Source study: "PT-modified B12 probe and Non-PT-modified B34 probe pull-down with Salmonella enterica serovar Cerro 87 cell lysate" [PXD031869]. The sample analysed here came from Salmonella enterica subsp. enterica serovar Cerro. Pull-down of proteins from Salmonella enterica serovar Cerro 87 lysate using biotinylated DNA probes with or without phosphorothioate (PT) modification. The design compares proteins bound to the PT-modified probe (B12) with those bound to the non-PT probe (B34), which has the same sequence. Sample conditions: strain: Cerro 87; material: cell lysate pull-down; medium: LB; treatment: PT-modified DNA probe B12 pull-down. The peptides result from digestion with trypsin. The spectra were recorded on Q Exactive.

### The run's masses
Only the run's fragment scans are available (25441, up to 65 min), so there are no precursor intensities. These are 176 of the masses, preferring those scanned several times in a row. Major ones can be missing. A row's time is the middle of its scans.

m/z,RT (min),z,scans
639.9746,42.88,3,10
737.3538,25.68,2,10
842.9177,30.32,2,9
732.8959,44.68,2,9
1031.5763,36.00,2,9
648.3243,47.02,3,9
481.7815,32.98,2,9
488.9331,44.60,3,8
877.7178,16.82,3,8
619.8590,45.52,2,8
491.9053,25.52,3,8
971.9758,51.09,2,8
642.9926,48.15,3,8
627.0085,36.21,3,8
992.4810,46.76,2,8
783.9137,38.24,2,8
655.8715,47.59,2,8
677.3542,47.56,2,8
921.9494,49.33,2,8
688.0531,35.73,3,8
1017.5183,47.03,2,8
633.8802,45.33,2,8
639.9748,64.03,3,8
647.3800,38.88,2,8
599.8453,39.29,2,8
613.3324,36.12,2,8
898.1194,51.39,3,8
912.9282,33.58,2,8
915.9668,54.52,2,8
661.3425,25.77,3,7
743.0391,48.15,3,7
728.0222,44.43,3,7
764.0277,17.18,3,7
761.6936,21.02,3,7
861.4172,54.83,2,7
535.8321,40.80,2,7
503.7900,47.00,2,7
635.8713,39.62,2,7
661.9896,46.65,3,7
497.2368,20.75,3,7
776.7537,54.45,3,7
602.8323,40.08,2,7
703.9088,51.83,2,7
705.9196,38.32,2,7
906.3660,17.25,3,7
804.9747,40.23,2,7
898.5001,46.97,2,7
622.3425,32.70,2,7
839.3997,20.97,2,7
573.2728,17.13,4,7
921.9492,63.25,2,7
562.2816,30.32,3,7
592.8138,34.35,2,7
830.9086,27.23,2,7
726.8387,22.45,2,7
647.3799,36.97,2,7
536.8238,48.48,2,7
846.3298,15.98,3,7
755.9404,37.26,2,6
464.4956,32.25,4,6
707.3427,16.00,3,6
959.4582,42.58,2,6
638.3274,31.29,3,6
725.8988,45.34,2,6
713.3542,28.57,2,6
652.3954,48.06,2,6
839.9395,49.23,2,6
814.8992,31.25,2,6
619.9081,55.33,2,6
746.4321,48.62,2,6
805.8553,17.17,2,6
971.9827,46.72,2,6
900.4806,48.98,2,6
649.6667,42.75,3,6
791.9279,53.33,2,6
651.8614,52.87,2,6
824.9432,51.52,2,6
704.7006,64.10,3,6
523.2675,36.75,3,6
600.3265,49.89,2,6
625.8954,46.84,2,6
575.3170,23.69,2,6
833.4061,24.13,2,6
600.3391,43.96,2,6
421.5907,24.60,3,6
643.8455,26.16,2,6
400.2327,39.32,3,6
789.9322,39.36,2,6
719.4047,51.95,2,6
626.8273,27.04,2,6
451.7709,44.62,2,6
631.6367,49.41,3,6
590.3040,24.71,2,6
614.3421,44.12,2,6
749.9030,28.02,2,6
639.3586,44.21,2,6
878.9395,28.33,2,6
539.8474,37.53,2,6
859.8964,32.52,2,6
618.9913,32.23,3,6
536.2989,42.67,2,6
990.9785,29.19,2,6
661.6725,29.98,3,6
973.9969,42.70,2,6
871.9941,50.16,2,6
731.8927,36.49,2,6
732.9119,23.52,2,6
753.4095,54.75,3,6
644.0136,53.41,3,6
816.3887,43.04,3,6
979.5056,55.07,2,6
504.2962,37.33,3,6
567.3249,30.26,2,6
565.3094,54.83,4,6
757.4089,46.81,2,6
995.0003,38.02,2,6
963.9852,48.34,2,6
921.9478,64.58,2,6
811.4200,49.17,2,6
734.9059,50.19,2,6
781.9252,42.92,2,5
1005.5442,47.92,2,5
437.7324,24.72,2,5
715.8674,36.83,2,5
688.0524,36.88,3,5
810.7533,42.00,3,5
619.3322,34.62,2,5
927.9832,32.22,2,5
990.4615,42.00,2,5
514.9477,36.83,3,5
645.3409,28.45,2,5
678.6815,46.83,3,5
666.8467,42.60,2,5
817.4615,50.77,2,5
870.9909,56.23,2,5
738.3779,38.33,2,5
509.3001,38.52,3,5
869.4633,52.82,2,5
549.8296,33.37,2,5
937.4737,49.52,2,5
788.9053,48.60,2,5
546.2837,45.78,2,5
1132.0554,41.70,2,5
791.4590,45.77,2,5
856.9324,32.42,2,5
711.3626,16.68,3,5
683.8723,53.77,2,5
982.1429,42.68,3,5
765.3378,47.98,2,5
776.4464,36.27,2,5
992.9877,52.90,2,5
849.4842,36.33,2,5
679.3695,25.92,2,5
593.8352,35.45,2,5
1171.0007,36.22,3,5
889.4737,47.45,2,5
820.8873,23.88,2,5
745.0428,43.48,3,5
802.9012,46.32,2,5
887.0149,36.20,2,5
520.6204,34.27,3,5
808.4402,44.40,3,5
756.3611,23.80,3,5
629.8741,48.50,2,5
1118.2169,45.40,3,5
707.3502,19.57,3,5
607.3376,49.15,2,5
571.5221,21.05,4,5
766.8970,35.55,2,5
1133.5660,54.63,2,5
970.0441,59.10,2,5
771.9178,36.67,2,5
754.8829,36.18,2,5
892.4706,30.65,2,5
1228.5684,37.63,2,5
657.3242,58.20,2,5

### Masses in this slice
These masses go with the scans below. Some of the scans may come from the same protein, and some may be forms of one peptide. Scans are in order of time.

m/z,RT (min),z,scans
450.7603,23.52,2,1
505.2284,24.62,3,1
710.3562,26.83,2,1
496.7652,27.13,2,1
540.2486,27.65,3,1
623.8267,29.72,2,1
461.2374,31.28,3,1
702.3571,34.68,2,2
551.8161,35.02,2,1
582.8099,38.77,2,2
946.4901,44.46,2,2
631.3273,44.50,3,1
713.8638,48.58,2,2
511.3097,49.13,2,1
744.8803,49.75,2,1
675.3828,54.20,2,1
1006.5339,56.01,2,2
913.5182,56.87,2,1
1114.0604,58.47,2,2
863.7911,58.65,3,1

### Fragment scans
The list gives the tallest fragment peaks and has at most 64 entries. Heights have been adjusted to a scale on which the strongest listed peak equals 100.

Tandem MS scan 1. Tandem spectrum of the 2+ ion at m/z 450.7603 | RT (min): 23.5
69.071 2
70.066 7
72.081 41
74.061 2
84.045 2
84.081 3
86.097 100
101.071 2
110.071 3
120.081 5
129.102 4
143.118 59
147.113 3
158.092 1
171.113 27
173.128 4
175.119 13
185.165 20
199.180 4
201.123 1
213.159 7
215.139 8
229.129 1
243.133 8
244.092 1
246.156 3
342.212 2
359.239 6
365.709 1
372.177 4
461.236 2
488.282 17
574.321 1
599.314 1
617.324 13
Fragment annotation:
y1	175.119
y2	246.156
y3	359.239
y4	488.282
y5	617.324
y6++	365.709
b2	171.113
y1-NH3	158.092
y2-NH3	229.129
y3-NH3	342.212
y5-H2O	599.314
a2	143.118
int. VI-CO	185.165
int. VI	213.159
int. IE-CO	215.139
int. IE	243.133
int. IEE	372.177
immonium V	72.081
immonium E-H2O	84.045
immonium L/I	86.097
Matches:
1. AVIEELAR (99%)
From: Phosphoenolpyruvate synthase (ppsA, A0A2T9QEA5)

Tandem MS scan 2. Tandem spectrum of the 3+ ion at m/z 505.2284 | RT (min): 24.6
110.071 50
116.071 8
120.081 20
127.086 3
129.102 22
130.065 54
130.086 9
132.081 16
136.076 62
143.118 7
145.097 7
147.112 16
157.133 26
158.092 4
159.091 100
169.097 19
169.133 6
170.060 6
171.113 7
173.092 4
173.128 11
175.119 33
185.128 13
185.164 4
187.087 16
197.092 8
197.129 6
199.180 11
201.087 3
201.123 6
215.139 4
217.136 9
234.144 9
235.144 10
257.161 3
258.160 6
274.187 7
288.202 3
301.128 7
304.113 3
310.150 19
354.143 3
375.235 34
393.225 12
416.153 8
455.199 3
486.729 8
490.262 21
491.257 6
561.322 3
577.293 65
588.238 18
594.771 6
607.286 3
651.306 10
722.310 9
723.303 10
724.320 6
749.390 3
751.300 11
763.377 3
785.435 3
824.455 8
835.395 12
Fragment annotation:
y1	175.119
y2	274.187
y3	375.235
y4	490.262
y5	577.293
y6	763.377
b2	173.092
b3	310.150
b5	588.238
b6	751.300
y1-NH3	158.092
y2-NH3	257.161
b4-H2O	455.199
a2	145.097
a6	723.303
int. TV-CO	173.128
int. TV	201.123
int. HY	301.128
int. SDT	304.113
int. HYD	416.153
immonium H	110.071
immonium Y	136.076
immonium W	159.091
Matches:
1. TAHYDYWSDTVR (99%)
From: UPF0313 protein YgiQ (ygiQ, Q8ZM03)

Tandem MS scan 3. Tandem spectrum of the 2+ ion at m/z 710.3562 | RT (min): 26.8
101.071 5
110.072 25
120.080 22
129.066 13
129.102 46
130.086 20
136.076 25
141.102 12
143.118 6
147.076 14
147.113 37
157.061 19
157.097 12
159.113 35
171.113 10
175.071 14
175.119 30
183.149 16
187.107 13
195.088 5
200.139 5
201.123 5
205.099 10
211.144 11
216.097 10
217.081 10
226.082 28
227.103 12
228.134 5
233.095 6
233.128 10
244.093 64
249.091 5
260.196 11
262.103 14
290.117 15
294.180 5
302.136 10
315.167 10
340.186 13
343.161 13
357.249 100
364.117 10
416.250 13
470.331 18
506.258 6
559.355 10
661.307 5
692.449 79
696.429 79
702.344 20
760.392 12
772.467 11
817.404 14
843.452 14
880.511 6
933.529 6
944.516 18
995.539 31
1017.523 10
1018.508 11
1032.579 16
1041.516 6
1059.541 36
Fragment annotation:
y1	147.113
y2	260.196
y3	357.249
y4	470.331
y6	696.429
y8	944.516
y9	1059.541
b2	175.071
b3	262.103
y1-H2O	129.102
y1-NH3	130.086
y8-CH4SO	880.511
y9-CH4SO	995.539
b2-H2O	157.061
b3-H2O	244.093
b4-H2O	343.161
a2	147.076
int. SV-CO	159.113
int. LP-CO	183.149
int. SV	187.107
int. LP	211.144
int. DT	217.081
int. PE	227.103
int. TM[+15.9949]	249.091
int. SVD	302.136
int. PEL	340.186
int. DTM[+15.9949]	364.117
Matches:
1. SSSVDTM[+15.9949]PELPLK (99%)
From: Phosphoenolpyruvate synthase (ppsA, A0A2T9QEA5)

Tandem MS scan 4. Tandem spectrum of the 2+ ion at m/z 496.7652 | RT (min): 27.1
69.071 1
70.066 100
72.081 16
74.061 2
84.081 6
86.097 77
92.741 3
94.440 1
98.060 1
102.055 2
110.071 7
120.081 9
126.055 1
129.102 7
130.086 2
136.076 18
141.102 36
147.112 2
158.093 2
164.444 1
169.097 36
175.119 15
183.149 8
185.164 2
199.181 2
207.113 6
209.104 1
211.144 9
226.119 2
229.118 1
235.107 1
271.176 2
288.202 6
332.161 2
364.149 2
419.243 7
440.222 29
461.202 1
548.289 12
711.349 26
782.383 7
Fragment annotation:
y1	175.119
y2	288.202
y3	419.243
y4	548.289
y5	711.349
y6	782.383
y7++	440.222
b2	211.144
y1-NH3	158.093
y2-NH3	271.176
a2	183.149
int. PA-CO	141.102
int. PA	169.097
int. AY-CO	207.113
int. AY	235.107
int. PAY	332.161
int. AYE	364.149
int. PAYE	461.202
immonium P	70.066
immonium L/I	86.097
immonium E	102.055
immonium Y	136.076
Matches:
1. IPAYEMIR (99%)
From: UPF0313 protein YgiQ (ygiQ, Q8ZM03)

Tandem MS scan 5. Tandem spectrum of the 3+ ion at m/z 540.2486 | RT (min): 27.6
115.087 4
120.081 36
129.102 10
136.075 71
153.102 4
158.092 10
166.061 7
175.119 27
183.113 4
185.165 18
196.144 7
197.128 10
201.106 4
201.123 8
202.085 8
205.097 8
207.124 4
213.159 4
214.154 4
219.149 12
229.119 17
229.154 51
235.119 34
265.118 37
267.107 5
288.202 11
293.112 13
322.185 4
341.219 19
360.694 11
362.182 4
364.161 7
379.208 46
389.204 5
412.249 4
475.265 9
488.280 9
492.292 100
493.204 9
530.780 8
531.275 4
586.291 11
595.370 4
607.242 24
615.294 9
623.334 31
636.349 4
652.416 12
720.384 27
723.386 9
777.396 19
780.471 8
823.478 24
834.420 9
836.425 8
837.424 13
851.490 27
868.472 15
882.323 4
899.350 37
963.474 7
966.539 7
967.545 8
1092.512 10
Fragment annotation:
y1	175.119
y2	322.185
y3	379.208
y4	492.292
y5	623.334
y6	720.384
y6++	360.694
y7	834.420
y8	963.474
y9	1092.512
y10++	615.294
b2	293.112
b7	899.350
y1-NH3	158.092
y3-NH3	362.182
y4-NH3	475.265
b7-NH3	882.323
a2	265.118
int. GF	205.097
int. PH-CO	207.124
int. PH	235.119
int. HE	267.107
int. EPH	364.161
int. EPHE	493.204
int. PHEEN	607.242
immonium F	120.081
immonium Y	136.075
Matches:
1. YEPHEENPMLGFR (99%)
From: Phosphoenolpyruvate synthase (ppsA, A0A2T9QEA5)

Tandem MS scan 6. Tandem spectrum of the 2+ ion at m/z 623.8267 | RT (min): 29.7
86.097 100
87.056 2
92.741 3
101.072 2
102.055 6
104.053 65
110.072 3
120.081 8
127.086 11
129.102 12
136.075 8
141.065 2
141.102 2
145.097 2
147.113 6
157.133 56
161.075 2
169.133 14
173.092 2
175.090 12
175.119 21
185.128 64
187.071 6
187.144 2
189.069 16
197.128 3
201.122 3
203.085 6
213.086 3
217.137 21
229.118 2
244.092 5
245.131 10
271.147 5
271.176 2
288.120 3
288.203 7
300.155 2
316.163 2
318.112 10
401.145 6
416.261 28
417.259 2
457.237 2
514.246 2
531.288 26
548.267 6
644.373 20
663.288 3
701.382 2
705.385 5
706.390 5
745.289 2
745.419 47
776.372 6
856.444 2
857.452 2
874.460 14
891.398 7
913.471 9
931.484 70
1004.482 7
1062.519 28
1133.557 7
Fragment annotation:
y1	175.119
y2	288.203
y3	416.261
y4	531.288
y5	644.373
y6	745.419
y7	874.460
y8	931.484
y9	1062.519
y10	1133.557
b2	185.128
y2-NH3	271.176
y7-H2O	856.444
y8-H2O	913.471
y8-H2O++	457.237
a2	157.133
int. MG-CO	161.075
int. AM-CO	175.090
int. GE	187.071
int. MG	189.069
int. ID-CO	201.122
int. AM	203.085
int. ID	229.118
int. DQ	244.092
int. GET	288.120
int. MGE	318.112
immonium L/I	86.097
immonium Q	101.072
immonium E	102.055
immonium M	104.053
y7-H2O isotope	857.452
Matches:
1. LAMGETIDQIR (99%)
From: UPF0313 protein YgiQ (ygiQ, Q8ZM03)

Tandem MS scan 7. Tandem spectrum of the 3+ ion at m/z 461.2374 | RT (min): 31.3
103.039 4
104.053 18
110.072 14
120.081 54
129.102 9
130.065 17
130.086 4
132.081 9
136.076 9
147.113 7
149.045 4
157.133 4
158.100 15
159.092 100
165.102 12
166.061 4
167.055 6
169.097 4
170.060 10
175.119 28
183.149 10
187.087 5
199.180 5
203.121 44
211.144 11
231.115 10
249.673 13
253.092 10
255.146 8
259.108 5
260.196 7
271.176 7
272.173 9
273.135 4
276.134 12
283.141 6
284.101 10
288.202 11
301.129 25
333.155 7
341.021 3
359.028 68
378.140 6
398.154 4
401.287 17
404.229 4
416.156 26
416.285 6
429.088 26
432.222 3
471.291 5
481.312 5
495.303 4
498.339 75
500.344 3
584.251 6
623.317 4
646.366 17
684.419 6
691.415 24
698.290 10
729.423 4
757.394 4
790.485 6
Fragment annotation:
y1	175.119
y2	288.202
y3	401.287
y4	498.339
y4++	249.673
y5	684.419
b2	301.129
b3	416.156
b5	584.251
b6	698.290
y2-NH3	271.176
y4-NH3	481.312
a2	273.135
int. PA	169.097
int. PL-CO	183.149
int. PL	211.144
int. HD	253.092
int. PAN	283.141
immonium H	110.072
immonium Y	136.076
immonium W	159.092
Matches:
1. YHDPANWPLIR (99%)
From: UPF0313 protein YgiQ (ygiQ, Q8ZM03)

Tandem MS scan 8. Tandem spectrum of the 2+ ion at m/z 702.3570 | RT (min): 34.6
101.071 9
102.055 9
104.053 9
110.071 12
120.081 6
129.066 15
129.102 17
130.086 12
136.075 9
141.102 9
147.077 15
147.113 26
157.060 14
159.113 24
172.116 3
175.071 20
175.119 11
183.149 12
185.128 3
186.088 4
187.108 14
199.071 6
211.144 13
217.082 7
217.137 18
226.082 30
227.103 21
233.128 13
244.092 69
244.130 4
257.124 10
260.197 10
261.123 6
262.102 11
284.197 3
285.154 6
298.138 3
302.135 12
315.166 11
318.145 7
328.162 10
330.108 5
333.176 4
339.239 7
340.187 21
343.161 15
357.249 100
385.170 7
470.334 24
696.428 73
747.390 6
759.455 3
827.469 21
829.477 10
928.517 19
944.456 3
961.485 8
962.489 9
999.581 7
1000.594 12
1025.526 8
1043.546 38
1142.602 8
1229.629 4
Relative to scan 3, this peptide measures about 16.00 Da lighter. Shared peaks include that scan's b2, b3, y1, y2, y3, y4 and y6. Moved by the same mass: that scan's y8 to 928.517, y9 to 1043.546.
Fragment annotation:
y1	147.113
y2	260.197
y3	357.249
y4	470.334
y6	696.428
y7	827.469
y8	928.517
y9	1043.546
y10	1142.602
b2	175.071
b3	262.102
y1-H2O	129.102
y1-NH3	130.086
y3-H2O	339.239
y9-H2O	1025.526
b2-H2O	157.060
b3-H2O	244.092
b4-H2O	343.161
a2	147.077
int. SV-CO	159.113
int. LP-CO	183.149
int. SV	187.108
int. DT-H2O	199.071
int. LP	211.144
int. DT	217.082
int. PE	227.103
int. SVD	302.135
int. PEL	340.187
immonium E	102.055
immonium M	104.053
Matches:
1. SSSVDTMPELPLK (99%)
From: Phosphoenolpyruvate synthase (ppsA, A0A2T9QEA5)

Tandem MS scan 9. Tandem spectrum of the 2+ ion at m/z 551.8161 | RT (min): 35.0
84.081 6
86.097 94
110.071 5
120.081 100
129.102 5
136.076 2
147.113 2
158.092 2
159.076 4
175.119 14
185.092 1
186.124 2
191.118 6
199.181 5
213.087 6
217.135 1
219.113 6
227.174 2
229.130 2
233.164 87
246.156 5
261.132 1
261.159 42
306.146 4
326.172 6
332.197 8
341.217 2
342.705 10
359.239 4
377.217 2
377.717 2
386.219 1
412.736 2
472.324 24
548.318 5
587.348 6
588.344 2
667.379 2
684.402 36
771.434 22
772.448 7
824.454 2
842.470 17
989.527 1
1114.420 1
Fragment annotation:
y1	175.119
y2	246.156
y3	359.239
y4	472.324
y5	587.348
y6	684.402
y6++	342.705
y7	771.434
y7++	386.219
y8	842.470
b2	261.159
b3	332.197
y1-NH3	158.092
y2-NH3	229.130
y6-NH3	667.379
y7-H2O++	377.217
y8-H2O	824.454
y8-H2O++	412.736
a2	233.164
int. AS	159.076
int. SP	185.092
int. FA-CO	191.118
int. LI-CO	199.181
int. PD	213.087
int. FA	219.113
int. LI	227.174
int. FAS	306.146
int. PDL	326.172
immonium L/I	86.097
immonium F	120.081
Matches:
1. LFASPDLIAR (99%)
From: LysR family transcriptional regulator (A6E75_13355, A0A2T9Q5W9)

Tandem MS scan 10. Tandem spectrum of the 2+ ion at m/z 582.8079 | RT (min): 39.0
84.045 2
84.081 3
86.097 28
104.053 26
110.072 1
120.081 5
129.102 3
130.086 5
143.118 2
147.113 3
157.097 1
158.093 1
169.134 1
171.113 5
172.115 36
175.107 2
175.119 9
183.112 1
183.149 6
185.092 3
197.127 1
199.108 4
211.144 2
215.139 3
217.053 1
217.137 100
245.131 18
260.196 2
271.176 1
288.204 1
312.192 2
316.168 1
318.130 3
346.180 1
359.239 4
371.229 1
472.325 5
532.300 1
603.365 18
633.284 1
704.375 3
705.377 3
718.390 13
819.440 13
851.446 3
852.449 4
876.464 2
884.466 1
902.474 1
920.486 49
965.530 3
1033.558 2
Fragment annotation:
y1	175.119
y2	288.204
y3	359.239
y4	472.325
y5	603.365
y6	718.390
y7	819.440
y8	920.486
b2	245.131
b3	346.180
y1-NH3	158.093
y2-NH3	271.176
y8-H2O	902.474
a2	217.137
int. IT-H2O	197.127
int. IT	215.139
int. MLA	316.168
int. TTD	318.130
immonium L/I	86.097
immonium M	104.053
Matches:
1. MITTDMLALR (99%)
From: LysR family transcriptional regulator (A6E75_13355, A0A2T9Q5W9)

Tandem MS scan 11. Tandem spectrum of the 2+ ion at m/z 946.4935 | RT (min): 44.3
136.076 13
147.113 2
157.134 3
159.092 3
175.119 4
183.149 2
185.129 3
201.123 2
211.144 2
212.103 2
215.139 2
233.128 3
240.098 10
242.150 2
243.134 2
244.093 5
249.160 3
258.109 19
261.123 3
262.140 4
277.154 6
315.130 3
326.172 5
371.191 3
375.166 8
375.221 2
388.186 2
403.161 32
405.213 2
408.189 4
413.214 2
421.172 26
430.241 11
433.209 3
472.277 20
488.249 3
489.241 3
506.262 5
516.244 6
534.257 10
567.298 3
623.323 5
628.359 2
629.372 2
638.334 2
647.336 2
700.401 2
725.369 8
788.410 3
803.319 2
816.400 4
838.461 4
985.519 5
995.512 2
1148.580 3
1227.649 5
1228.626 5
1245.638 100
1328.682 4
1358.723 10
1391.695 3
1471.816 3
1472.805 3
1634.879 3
Fragment annotation:
y1	175.119
y4	430.241
y5	567.298
y6	638.334
y7	725.369
y8	838.461
y9	985.519
y10	1148.580
y11	1245.638
y11++	623.323
y12	1358.723
y13	1471.816
y14	1634.879
b2	258.109
b3	421.172
b4	534.257
b5	647.336
y4-NH3	413.214
b2-H2O	240.098
b3-H2O	403.161
b4-H2O	516.244
a4	506.262
int. IP-CO	183.149
int. IS	201.123
int. IP	211.144
int. PY-CO	233.128
int. YL-CO	249.160
int. PY	261.123
int. YL	277.154
int. QYL	405.213
int. PYF	408.189
immonium Y	136.076
Matches:
1. EQYLIPYFISAHPGTR (90%)
From: UPF0313 protein YgiQ (ygiQ, Q8ZM03)

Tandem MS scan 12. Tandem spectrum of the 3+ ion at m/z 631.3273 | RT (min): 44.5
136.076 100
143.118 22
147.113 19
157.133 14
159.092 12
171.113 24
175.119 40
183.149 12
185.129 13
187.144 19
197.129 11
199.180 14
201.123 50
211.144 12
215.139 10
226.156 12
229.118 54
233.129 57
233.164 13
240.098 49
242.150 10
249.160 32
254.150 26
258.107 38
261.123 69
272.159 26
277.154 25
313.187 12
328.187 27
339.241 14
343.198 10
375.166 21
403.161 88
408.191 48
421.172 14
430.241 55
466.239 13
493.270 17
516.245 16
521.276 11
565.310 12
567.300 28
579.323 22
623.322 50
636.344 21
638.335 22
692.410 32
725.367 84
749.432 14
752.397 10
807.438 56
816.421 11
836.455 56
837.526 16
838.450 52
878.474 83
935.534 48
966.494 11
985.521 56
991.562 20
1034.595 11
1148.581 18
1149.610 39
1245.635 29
The same neutral mass as scan 11, at another charge and at about the same time. Recurring here: scan 11's y5, y6, y7, y8, y9, y10, y11 and y11++.
Fragment annotation:
y1	175.119
y4	430.241
y5	567.300
y6	638.335
y7	725.367
y8	838.450
y9	985.521
y10	1148.581
y11	1245.635
y11++	623.322
b2	258.107
b3	421.172
b2-H2O	240.098
b3-H2O	403.161
b4-H2O	516.245
int. IP-CO	183.149
int. IS	201.123
int. IP	211.144
int. PY-CO	233.129
int. YL-CO	249.160
int. ISA-H2O	254.150
int. PY	261.123
int. ISA	272.159
int. YL	277.154
int. PYF	408.191
int. IPYF	521.276
immonium Y	136.076
Matches:
1. EQYLIPYFISAHPGTR (99%)
From: UPF0313 protein YgiQ (ygiQ, Q8ZM03)

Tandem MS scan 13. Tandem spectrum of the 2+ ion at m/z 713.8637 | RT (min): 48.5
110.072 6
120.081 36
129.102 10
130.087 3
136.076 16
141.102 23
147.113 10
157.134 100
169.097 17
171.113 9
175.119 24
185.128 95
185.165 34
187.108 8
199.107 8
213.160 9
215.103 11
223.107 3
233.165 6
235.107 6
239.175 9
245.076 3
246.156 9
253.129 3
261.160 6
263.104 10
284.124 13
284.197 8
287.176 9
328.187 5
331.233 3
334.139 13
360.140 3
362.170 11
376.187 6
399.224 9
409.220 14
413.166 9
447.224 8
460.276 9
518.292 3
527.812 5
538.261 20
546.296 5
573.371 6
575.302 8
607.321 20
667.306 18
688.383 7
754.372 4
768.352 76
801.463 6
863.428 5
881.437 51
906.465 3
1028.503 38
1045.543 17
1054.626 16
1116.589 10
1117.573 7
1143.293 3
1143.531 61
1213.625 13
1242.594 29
Fragment annotation:
y1	175.119
y2	246.156
y3	409.220
y4	538.261
y5	667.306
y6	768.352
y7	881.437
y8	1028.503
y9	1143.531
y10	1242.594
b2	185.128
b3	284.197
b4	399.224
b5	546.296
y7-H2O	863.428
a2	157.134
int. VD-CO	187.108
int. VD	215.103
int. FL-CO	233.165
int. YA	235.107
int. FL	261.160
int. DF	263.104
int. LVD	328.187
int. TEE	360.140
int. VDF	362.170
int. DFL	376.187
immonium F	120.081
immonium Y	136.076
Matches:
1. ALVDFLTEEYAR (99%)
From: LysR family transcriptional regulator (A6E75_13355, A0A2T9Q5W9)
Likely co-fragmented peptide: IVPADELVEEALK, charge 2, m/z 713.39; its peaks: y1 147.113, b2 213.160, y3 331.233, y4 460.276, y6 688.383, y9 1045.543, y11 1213.625

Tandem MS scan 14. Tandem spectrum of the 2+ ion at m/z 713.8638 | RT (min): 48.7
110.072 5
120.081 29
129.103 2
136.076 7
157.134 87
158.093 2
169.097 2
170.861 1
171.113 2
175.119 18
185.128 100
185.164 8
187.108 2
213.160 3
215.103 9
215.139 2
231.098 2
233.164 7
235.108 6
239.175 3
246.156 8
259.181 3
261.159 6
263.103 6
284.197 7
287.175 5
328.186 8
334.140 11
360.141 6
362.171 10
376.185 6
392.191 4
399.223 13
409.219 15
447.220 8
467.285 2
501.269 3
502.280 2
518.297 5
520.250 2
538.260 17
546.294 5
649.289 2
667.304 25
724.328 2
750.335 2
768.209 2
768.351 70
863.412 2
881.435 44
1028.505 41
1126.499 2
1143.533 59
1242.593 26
Same precursor as scan 13 and at about the same time. Shared peaks include that scan's y3, y4, y5, y6, y7, y8, y9 and y10.
Fragment annotation:
y1	175.119
y2	246.156
y3	409.219
y4	538.260
y5	667.304
y6	768.351
y7	881.435
y8	1028.505
y9	1143.533
y10	1242.593
b2	185.128
b3	284.197
b4	399.223
b5	546.294
y1-NH3	158.093
y3-NH3	392.191
y4-H2O	520.250
y5-H2O	649.289
y6-H2O	750.335
y9-NH3	1126.499
a2	157.134
a5	518.297
int. LV-CO	185.164
int. VD-CO	187.108
int. LV	213.160
int. VD	215.103
int. LT	215.139
int. TE	231.098
int. FL-CO	233.164
int. YA	235.108
int. FL	261.159
int. DF	263.103
int. LVD	328.186
int. TEE	360.141
int. VDF	362.171
int. DFL	376.185
immonium F	120.081
immonium Y	136.076
Matches:
1. ALVDFLTEEYAR (99%)
From: LysR family transcriptional regulator (A6E75_13355, A0A2T9Q5W9)

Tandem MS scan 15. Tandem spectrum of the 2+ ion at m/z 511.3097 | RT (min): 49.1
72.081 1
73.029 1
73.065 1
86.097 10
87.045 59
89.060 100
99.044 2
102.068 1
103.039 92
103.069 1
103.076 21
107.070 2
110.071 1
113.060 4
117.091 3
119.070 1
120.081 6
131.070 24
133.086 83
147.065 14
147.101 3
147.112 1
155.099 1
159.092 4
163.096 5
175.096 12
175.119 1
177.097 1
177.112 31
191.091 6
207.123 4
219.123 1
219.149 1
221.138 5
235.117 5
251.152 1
Fragment annotation: none
Matches: no reliable match

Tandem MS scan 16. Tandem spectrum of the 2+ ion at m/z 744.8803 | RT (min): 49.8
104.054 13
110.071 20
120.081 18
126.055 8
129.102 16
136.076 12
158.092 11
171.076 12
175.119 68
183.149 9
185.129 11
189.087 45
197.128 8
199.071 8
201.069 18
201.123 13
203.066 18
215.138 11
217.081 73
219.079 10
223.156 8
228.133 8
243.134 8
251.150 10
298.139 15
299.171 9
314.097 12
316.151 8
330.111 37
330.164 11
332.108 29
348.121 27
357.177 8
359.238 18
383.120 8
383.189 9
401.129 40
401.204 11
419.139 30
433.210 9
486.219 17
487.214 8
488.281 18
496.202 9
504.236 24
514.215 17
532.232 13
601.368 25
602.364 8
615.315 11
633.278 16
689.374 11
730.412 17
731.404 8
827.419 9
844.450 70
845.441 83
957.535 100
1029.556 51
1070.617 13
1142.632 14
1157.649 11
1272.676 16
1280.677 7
Fragment annotation:
y1	175.119
y3	359.238
y4	488.281
y5	601.368
y6	730.412
y7	844.450
y8	957.535
y9	1070.617
y10	1157.649
y11	1272.676
b2	217.081
b3	332.108
b4	419.139
y1-NH3	158.092
y7-NH3	827.419
b2-H2O	199.071
b3-H2O	314.097
b4-H2O	401.129
b5-H2O	514.215
a2	189.087
int. AI	185.129
int. SI	201.123
int. DS	203.066
int. EI-CO	215.138
int. IN	228.133
int. EI	243.134
int. DSI-H2O	298.139
int. DSI	316.151
int. INE	357.177
int. NEIE	486.219
Matches:
1. SEDSIINEIEAIR (99%)
From: UPF0313 protein YgiQ (ygiQ, Q8ZM03)

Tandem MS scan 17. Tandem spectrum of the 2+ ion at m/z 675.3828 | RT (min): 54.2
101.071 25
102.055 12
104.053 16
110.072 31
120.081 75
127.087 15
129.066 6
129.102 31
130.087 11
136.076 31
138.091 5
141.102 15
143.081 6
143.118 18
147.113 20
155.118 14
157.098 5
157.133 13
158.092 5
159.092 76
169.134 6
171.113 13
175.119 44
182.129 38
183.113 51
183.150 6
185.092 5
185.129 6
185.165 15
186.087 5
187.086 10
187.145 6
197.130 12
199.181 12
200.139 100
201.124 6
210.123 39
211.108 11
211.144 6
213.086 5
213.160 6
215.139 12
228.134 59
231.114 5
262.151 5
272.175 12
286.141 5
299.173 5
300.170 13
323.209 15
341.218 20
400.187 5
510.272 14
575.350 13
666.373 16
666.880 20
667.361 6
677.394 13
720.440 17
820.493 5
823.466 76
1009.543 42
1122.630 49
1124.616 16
Fragment annotation:
y1	175.119
y2	262.151
y5	575.350
y7	823.466
y8	1009.543
y9	1122.630
b2	228.134
b3	341.218
y1-NH3	158.092
b2-H2O	210.123
b2-NH3	211.108
b3-H2O	323.209
b4-NH3	510.272
a1	101.071
a2	200.139
prec-H2O++	666.373
int. VL-CO	185.165
int. TL-CO	187.145
int. TL-H2O	197.130
int. VL	213.160
int. TL	215.139
int. LW-CO	272.175
int. LW	300.170
immonium F	120.081
immonium W	159.092
prec-H2O++ isotope	666.880
Matches:
1. QVLWFTTLVSR (99%)
From: Ribosomal RNA large subunit methyltransferase F (rlmF, Q8ZQN4)

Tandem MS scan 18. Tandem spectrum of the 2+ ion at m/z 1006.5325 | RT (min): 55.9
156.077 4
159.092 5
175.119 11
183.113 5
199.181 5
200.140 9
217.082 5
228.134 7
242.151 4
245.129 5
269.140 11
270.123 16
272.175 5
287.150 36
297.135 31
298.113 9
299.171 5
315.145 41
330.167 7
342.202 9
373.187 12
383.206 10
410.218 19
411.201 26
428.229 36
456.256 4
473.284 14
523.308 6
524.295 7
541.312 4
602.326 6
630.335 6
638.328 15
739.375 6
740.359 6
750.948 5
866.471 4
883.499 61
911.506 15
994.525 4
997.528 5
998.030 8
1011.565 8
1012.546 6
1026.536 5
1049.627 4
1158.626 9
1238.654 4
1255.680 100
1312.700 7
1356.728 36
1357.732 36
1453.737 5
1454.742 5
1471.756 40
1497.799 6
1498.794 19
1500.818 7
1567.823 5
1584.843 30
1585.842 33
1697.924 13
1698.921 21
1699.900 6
Fragment annotation:
y1	175.119
y4	473.284
y5	602.326
y8	883.499
y9	1011.565
y10	1158.626
y11	1255.680
y12	1356.728
y13	1471.756
y14	1584.843
y15	1697.924
b2	315.145
b3	428.229
b4	541.312
y4-NH3	456.256
y8-NH3	866.471
y9-NH3	994.525
y11-NH3	1238.654
y13-H2O	1453.737
y14-NH3	1567.823
b2-H2O	297.135
b3-H2O	410.218
b3-NH3	411.201
b4-H2O	523.308
b5-H2O	638.328
b6-H2O	739.375
b6-NH3	740.359
a2	287.150
prec-H2O++	997.528
prec-NH3++	998.030
int. DT	217.082
int. PF	245.129
int. NAI	299.171
int. IDT	330.167
int. IID	342.202
int. PFQ	373.187
immonium W	159.092
y12 isotope	1357.732
y13-H2O isotope	1454.742
y14 isotope	1585.842
y15 isotope	1698.921
Matches:
1. QWIIDTPFQPALENAIR (99%)
From: Phosphoenolpyruvate synthase (ppsA, A0A2T9QEA5)

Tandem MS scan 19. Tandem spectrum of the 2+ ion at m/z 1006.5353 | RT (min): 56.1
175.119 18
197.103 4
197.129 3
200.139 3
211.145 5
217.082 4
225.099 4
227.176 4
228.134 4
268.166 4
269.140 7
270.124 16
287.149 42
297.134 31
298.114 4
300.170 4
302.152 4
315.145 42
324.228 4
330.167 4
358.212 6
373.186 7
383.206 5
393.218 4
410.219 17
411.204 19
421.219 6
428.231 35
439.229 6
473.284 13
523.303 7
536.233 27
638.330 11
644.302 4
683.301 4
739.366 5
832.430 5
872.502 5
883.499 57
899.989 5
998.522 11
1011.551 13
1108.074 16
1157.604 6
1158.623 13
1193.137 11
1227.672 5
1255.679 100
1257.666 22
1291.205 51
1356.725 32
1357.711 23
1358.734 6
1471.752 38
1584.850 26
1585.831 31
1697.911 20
Same precursor as scan 18 and at about the same time. Recurring here: scan 18's y8, y9, y10, y11, y12, y13, y14 and y15.
Fragment annotation:
y1	175.119
y4	473.284
y8	883.499
y9	1011.551
y10	1158.623
y11	1255.679
y12	1356.725
y13	1471.752
y14	1584.850
y15	1697.911
b2	315.145
b3	428.231
b2-H2O	297.134
b2-NH3	298.114
b3-H2O	410.219
b3-NH3	411.204
b4-H2O	523.303
b5-H2O	638.330
b6-H2O	739.366
a2	287.149
int. DT	217.082
int. II	227.176
int. WI	300.170
int. IDT	330.167
int. PFQ	373.186
Matches:
1. QWIIDTPFQPALENAIR (99%)
From: Phosphoenolpyruvate synthase (ppsA, A0A2T9QEA5)

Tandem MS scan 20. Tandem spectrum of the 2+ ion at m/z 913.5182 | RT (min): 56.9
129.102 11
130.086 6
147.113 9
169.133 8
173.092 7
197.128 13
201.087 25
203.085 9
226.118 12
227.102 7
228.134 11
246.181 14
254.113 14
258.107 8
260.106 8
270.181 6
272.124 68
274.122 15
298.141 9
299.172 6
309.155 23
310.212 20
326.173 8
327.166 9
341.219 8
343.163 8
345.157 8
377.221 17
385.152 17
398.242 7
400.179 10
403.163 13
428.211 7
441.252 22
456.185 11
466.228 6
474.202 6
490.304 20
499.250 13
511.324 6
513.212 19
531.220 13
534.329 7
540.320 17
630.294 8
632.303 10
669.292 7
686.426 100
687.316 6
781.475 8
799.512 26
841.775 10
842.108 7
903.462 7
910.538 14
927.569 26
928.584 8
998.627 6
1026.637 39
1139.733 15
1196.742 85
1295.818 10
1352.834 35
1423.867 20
Fragment annotation:
y1	147.113
y2	246.181
y3	377.221
y4	490.304
y6	686.426
y7	799.512
y8	927.569
y9	1026.637
y11	1196.742
y12	1295.818
y13	1352.834
y14	1423.867
b2	201.087
b3	272.124
b4	403.163
b5	474.202
b6	531.220
b7	630.294
b8	687.316
y1-H2O	129.102
y1-NH3	130.086
y8-NH3	910.538
b3-H2O	254.113
b4-H2O	385.152
b6-H2O	513.212
a2	173.092
int. PV-CO	169.133
int. PV	197.128
int. AM	203.085
int. VQ	228.134
int. MAG	260.106
int. VGL	270.181
int. AAM	274.122
int. LPV	310.212
int. LVQ	341.219
int. AAMA	345.157
int. GLVQ	398.242
int. PVLM	441.252
int. PVLMV	540.320
Matches:
1. EAAMAGVGLVQLPVLMVK (99%)
From: LysR family transcriptional regulator (A6E75_13355, A0A2T9Q5W9)

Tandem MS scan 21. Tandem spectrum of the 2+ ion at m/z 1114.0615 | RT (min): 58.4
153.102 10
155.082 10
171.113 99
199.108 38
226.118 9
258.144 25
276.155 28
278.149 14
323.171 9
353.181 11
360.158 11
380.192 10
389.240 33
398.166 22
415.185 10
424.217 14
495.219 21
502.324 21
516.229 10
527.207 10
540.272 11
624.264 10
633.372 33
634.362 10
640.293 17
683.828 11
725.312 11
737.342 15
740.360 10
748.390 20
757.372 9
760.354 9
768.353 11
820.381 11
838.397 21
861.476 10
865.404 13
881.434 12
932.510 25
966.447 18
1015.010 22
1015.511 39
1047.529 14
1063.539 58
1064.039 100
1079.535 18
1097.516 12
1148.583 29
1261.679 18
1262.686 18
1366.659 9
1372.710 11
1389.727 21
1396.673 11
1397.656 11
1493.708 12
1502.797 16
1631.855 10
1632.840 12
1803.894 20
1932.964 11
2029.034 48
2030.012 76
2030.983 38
Fragment annotation:
y2	276.155
y3	389.240
y4	502.324
y5	633.372
y6	748.390
y7	861.476
y8	932.510
y9	1047.529
y10	1148.583
y11	1261.679
y12	1389.727
y13	1502.797
y14	1631.855
y16	1803.894
y19	2029.034
y19++	1015.010
y20++	1063.539
b2	199.108
b4	353.181
b5	424.217
b8	725.312
b9	838.397
b10	966.447
b11	1079.535
b14	1366.659
y2-H2O	258.144
y12-NH3	1372.710
b3-H2O	278.149
b9-H2O	820.381
a2	171.113
int. PG	155.082
int. PGA	226.118
int. PPGA	323.171
int. IDM	360.158
int. PPGAG	380.192
int. PGAGD	398.166
int. GDEI	415.185
int. PPGAGD	495.219
int. PGAGDE	527.207
y19++ isotope	1015.511
y20++ isotope	1064.039
y11 isotope	1262.686
Matches:
1. TPPGAGDEIQLTDAIDMLIEK (99%)
From: UTP--glucose-1-phosphate uridylyltransferase (galU, A0A2T9QFF8)

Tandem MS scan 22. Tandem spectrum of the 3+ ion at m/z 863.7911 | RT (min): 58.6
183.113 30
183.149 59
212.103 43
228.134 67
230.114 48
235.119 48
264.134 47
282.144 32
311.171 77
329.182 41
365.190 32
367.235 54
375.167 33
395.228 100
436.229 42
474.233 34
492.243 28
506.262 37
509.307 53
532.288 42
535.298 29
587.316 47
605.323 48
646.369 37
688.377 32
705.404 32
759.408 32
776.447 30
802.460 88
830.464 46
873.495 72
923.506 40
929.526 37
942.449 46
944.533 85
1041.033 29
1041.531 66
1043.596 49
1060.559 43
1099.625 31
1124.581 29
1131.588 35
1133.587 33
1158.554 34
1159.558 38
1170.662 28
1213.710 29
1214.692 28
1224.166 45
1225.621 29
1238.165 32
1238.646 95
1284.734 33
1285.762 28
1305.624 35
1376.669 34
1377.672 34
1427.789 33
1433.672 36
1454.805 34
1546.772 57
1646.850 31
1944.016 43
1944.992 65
Fragment annotation: none
Matches: no confident match

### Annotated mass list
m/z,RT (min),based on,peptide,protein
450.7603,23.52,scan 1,AVIEELAR,ppsA
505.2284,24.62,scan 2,TAHYDYWSDTVR,ygiQ
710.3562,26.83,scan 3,SSSVDTM[+15.9949]PELPLK,ppsA
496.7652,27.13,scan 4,IPAYEMIR,ygiQ
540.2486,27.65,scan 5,YEPHEENPMLGFR,ppsA
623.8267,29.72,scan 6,LAMGETIDQIR,ygiQ
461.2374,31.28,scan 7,YHDPANWPLIR,ygiQ
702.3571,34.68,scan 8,SSSVDTMPELPLK,ppsA
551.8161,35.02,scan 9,LFASPDLIAR,LysR family transcriptional regulator (A0A2T9Q5W9)
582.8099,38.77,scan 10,MITTDMLALR,LysR family transcriptional regulator (A0A2T9Q5W9)
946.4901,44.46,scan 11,EQYLIPYFISAHPGTR,ygiQ
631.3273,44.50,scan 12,EQYLIPYFISAHPGTR,ygiQ
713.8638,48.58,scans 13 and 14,ALVDFLTEEYAR,LysR family transcriptional regulator (A0A2T9Q5W9)
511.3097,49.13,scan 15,unassigned,-
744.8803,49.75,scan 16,SEDSIINEIEAIR,ygiQ
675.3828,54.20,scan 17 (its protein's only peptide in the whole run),QVLWFTTLVSR,rlmF (rests on one peptide)
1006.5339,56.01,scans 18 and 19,QWIIDTPFQPALENAIR,ppsA
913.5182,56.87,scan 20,EAAMAGVGLVQLPVLMVK,LysR family transcriptional regulator (A0A2T9Q5W9)
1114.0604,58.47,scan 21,TPPGAGDEIQLTDAIDMLIEK,galU
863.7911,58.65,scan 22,unassigned,-

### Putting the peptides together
- Scans 1, 3, 5, 8, 18 and 19: 4 peptides of Phosphoenolpyruvate synthase (ppsA, A0A2T9QEA5). These scans cover residues 93-109, 473-485, 596-608 and 656-663 of its 792 residues.
- Scans 2, 4, 6, 7, 11, 12 and 16: 6 peptides of UPF0313 protein YgiQ (ygiQ, Q8ZM03). These scans cover residues 169-180, 208-218, 370-377, 407-419, 560-575 and 646-656 of its 723 residues.
- Scans 9, 10, 13, 14 and 20: 4 peptides of LysR family transcriptional regulator (A6E75_13355, A0A2T9Q5W9). These scans cover residues 169-178, 223-250 and 288-299 of its 303 residues.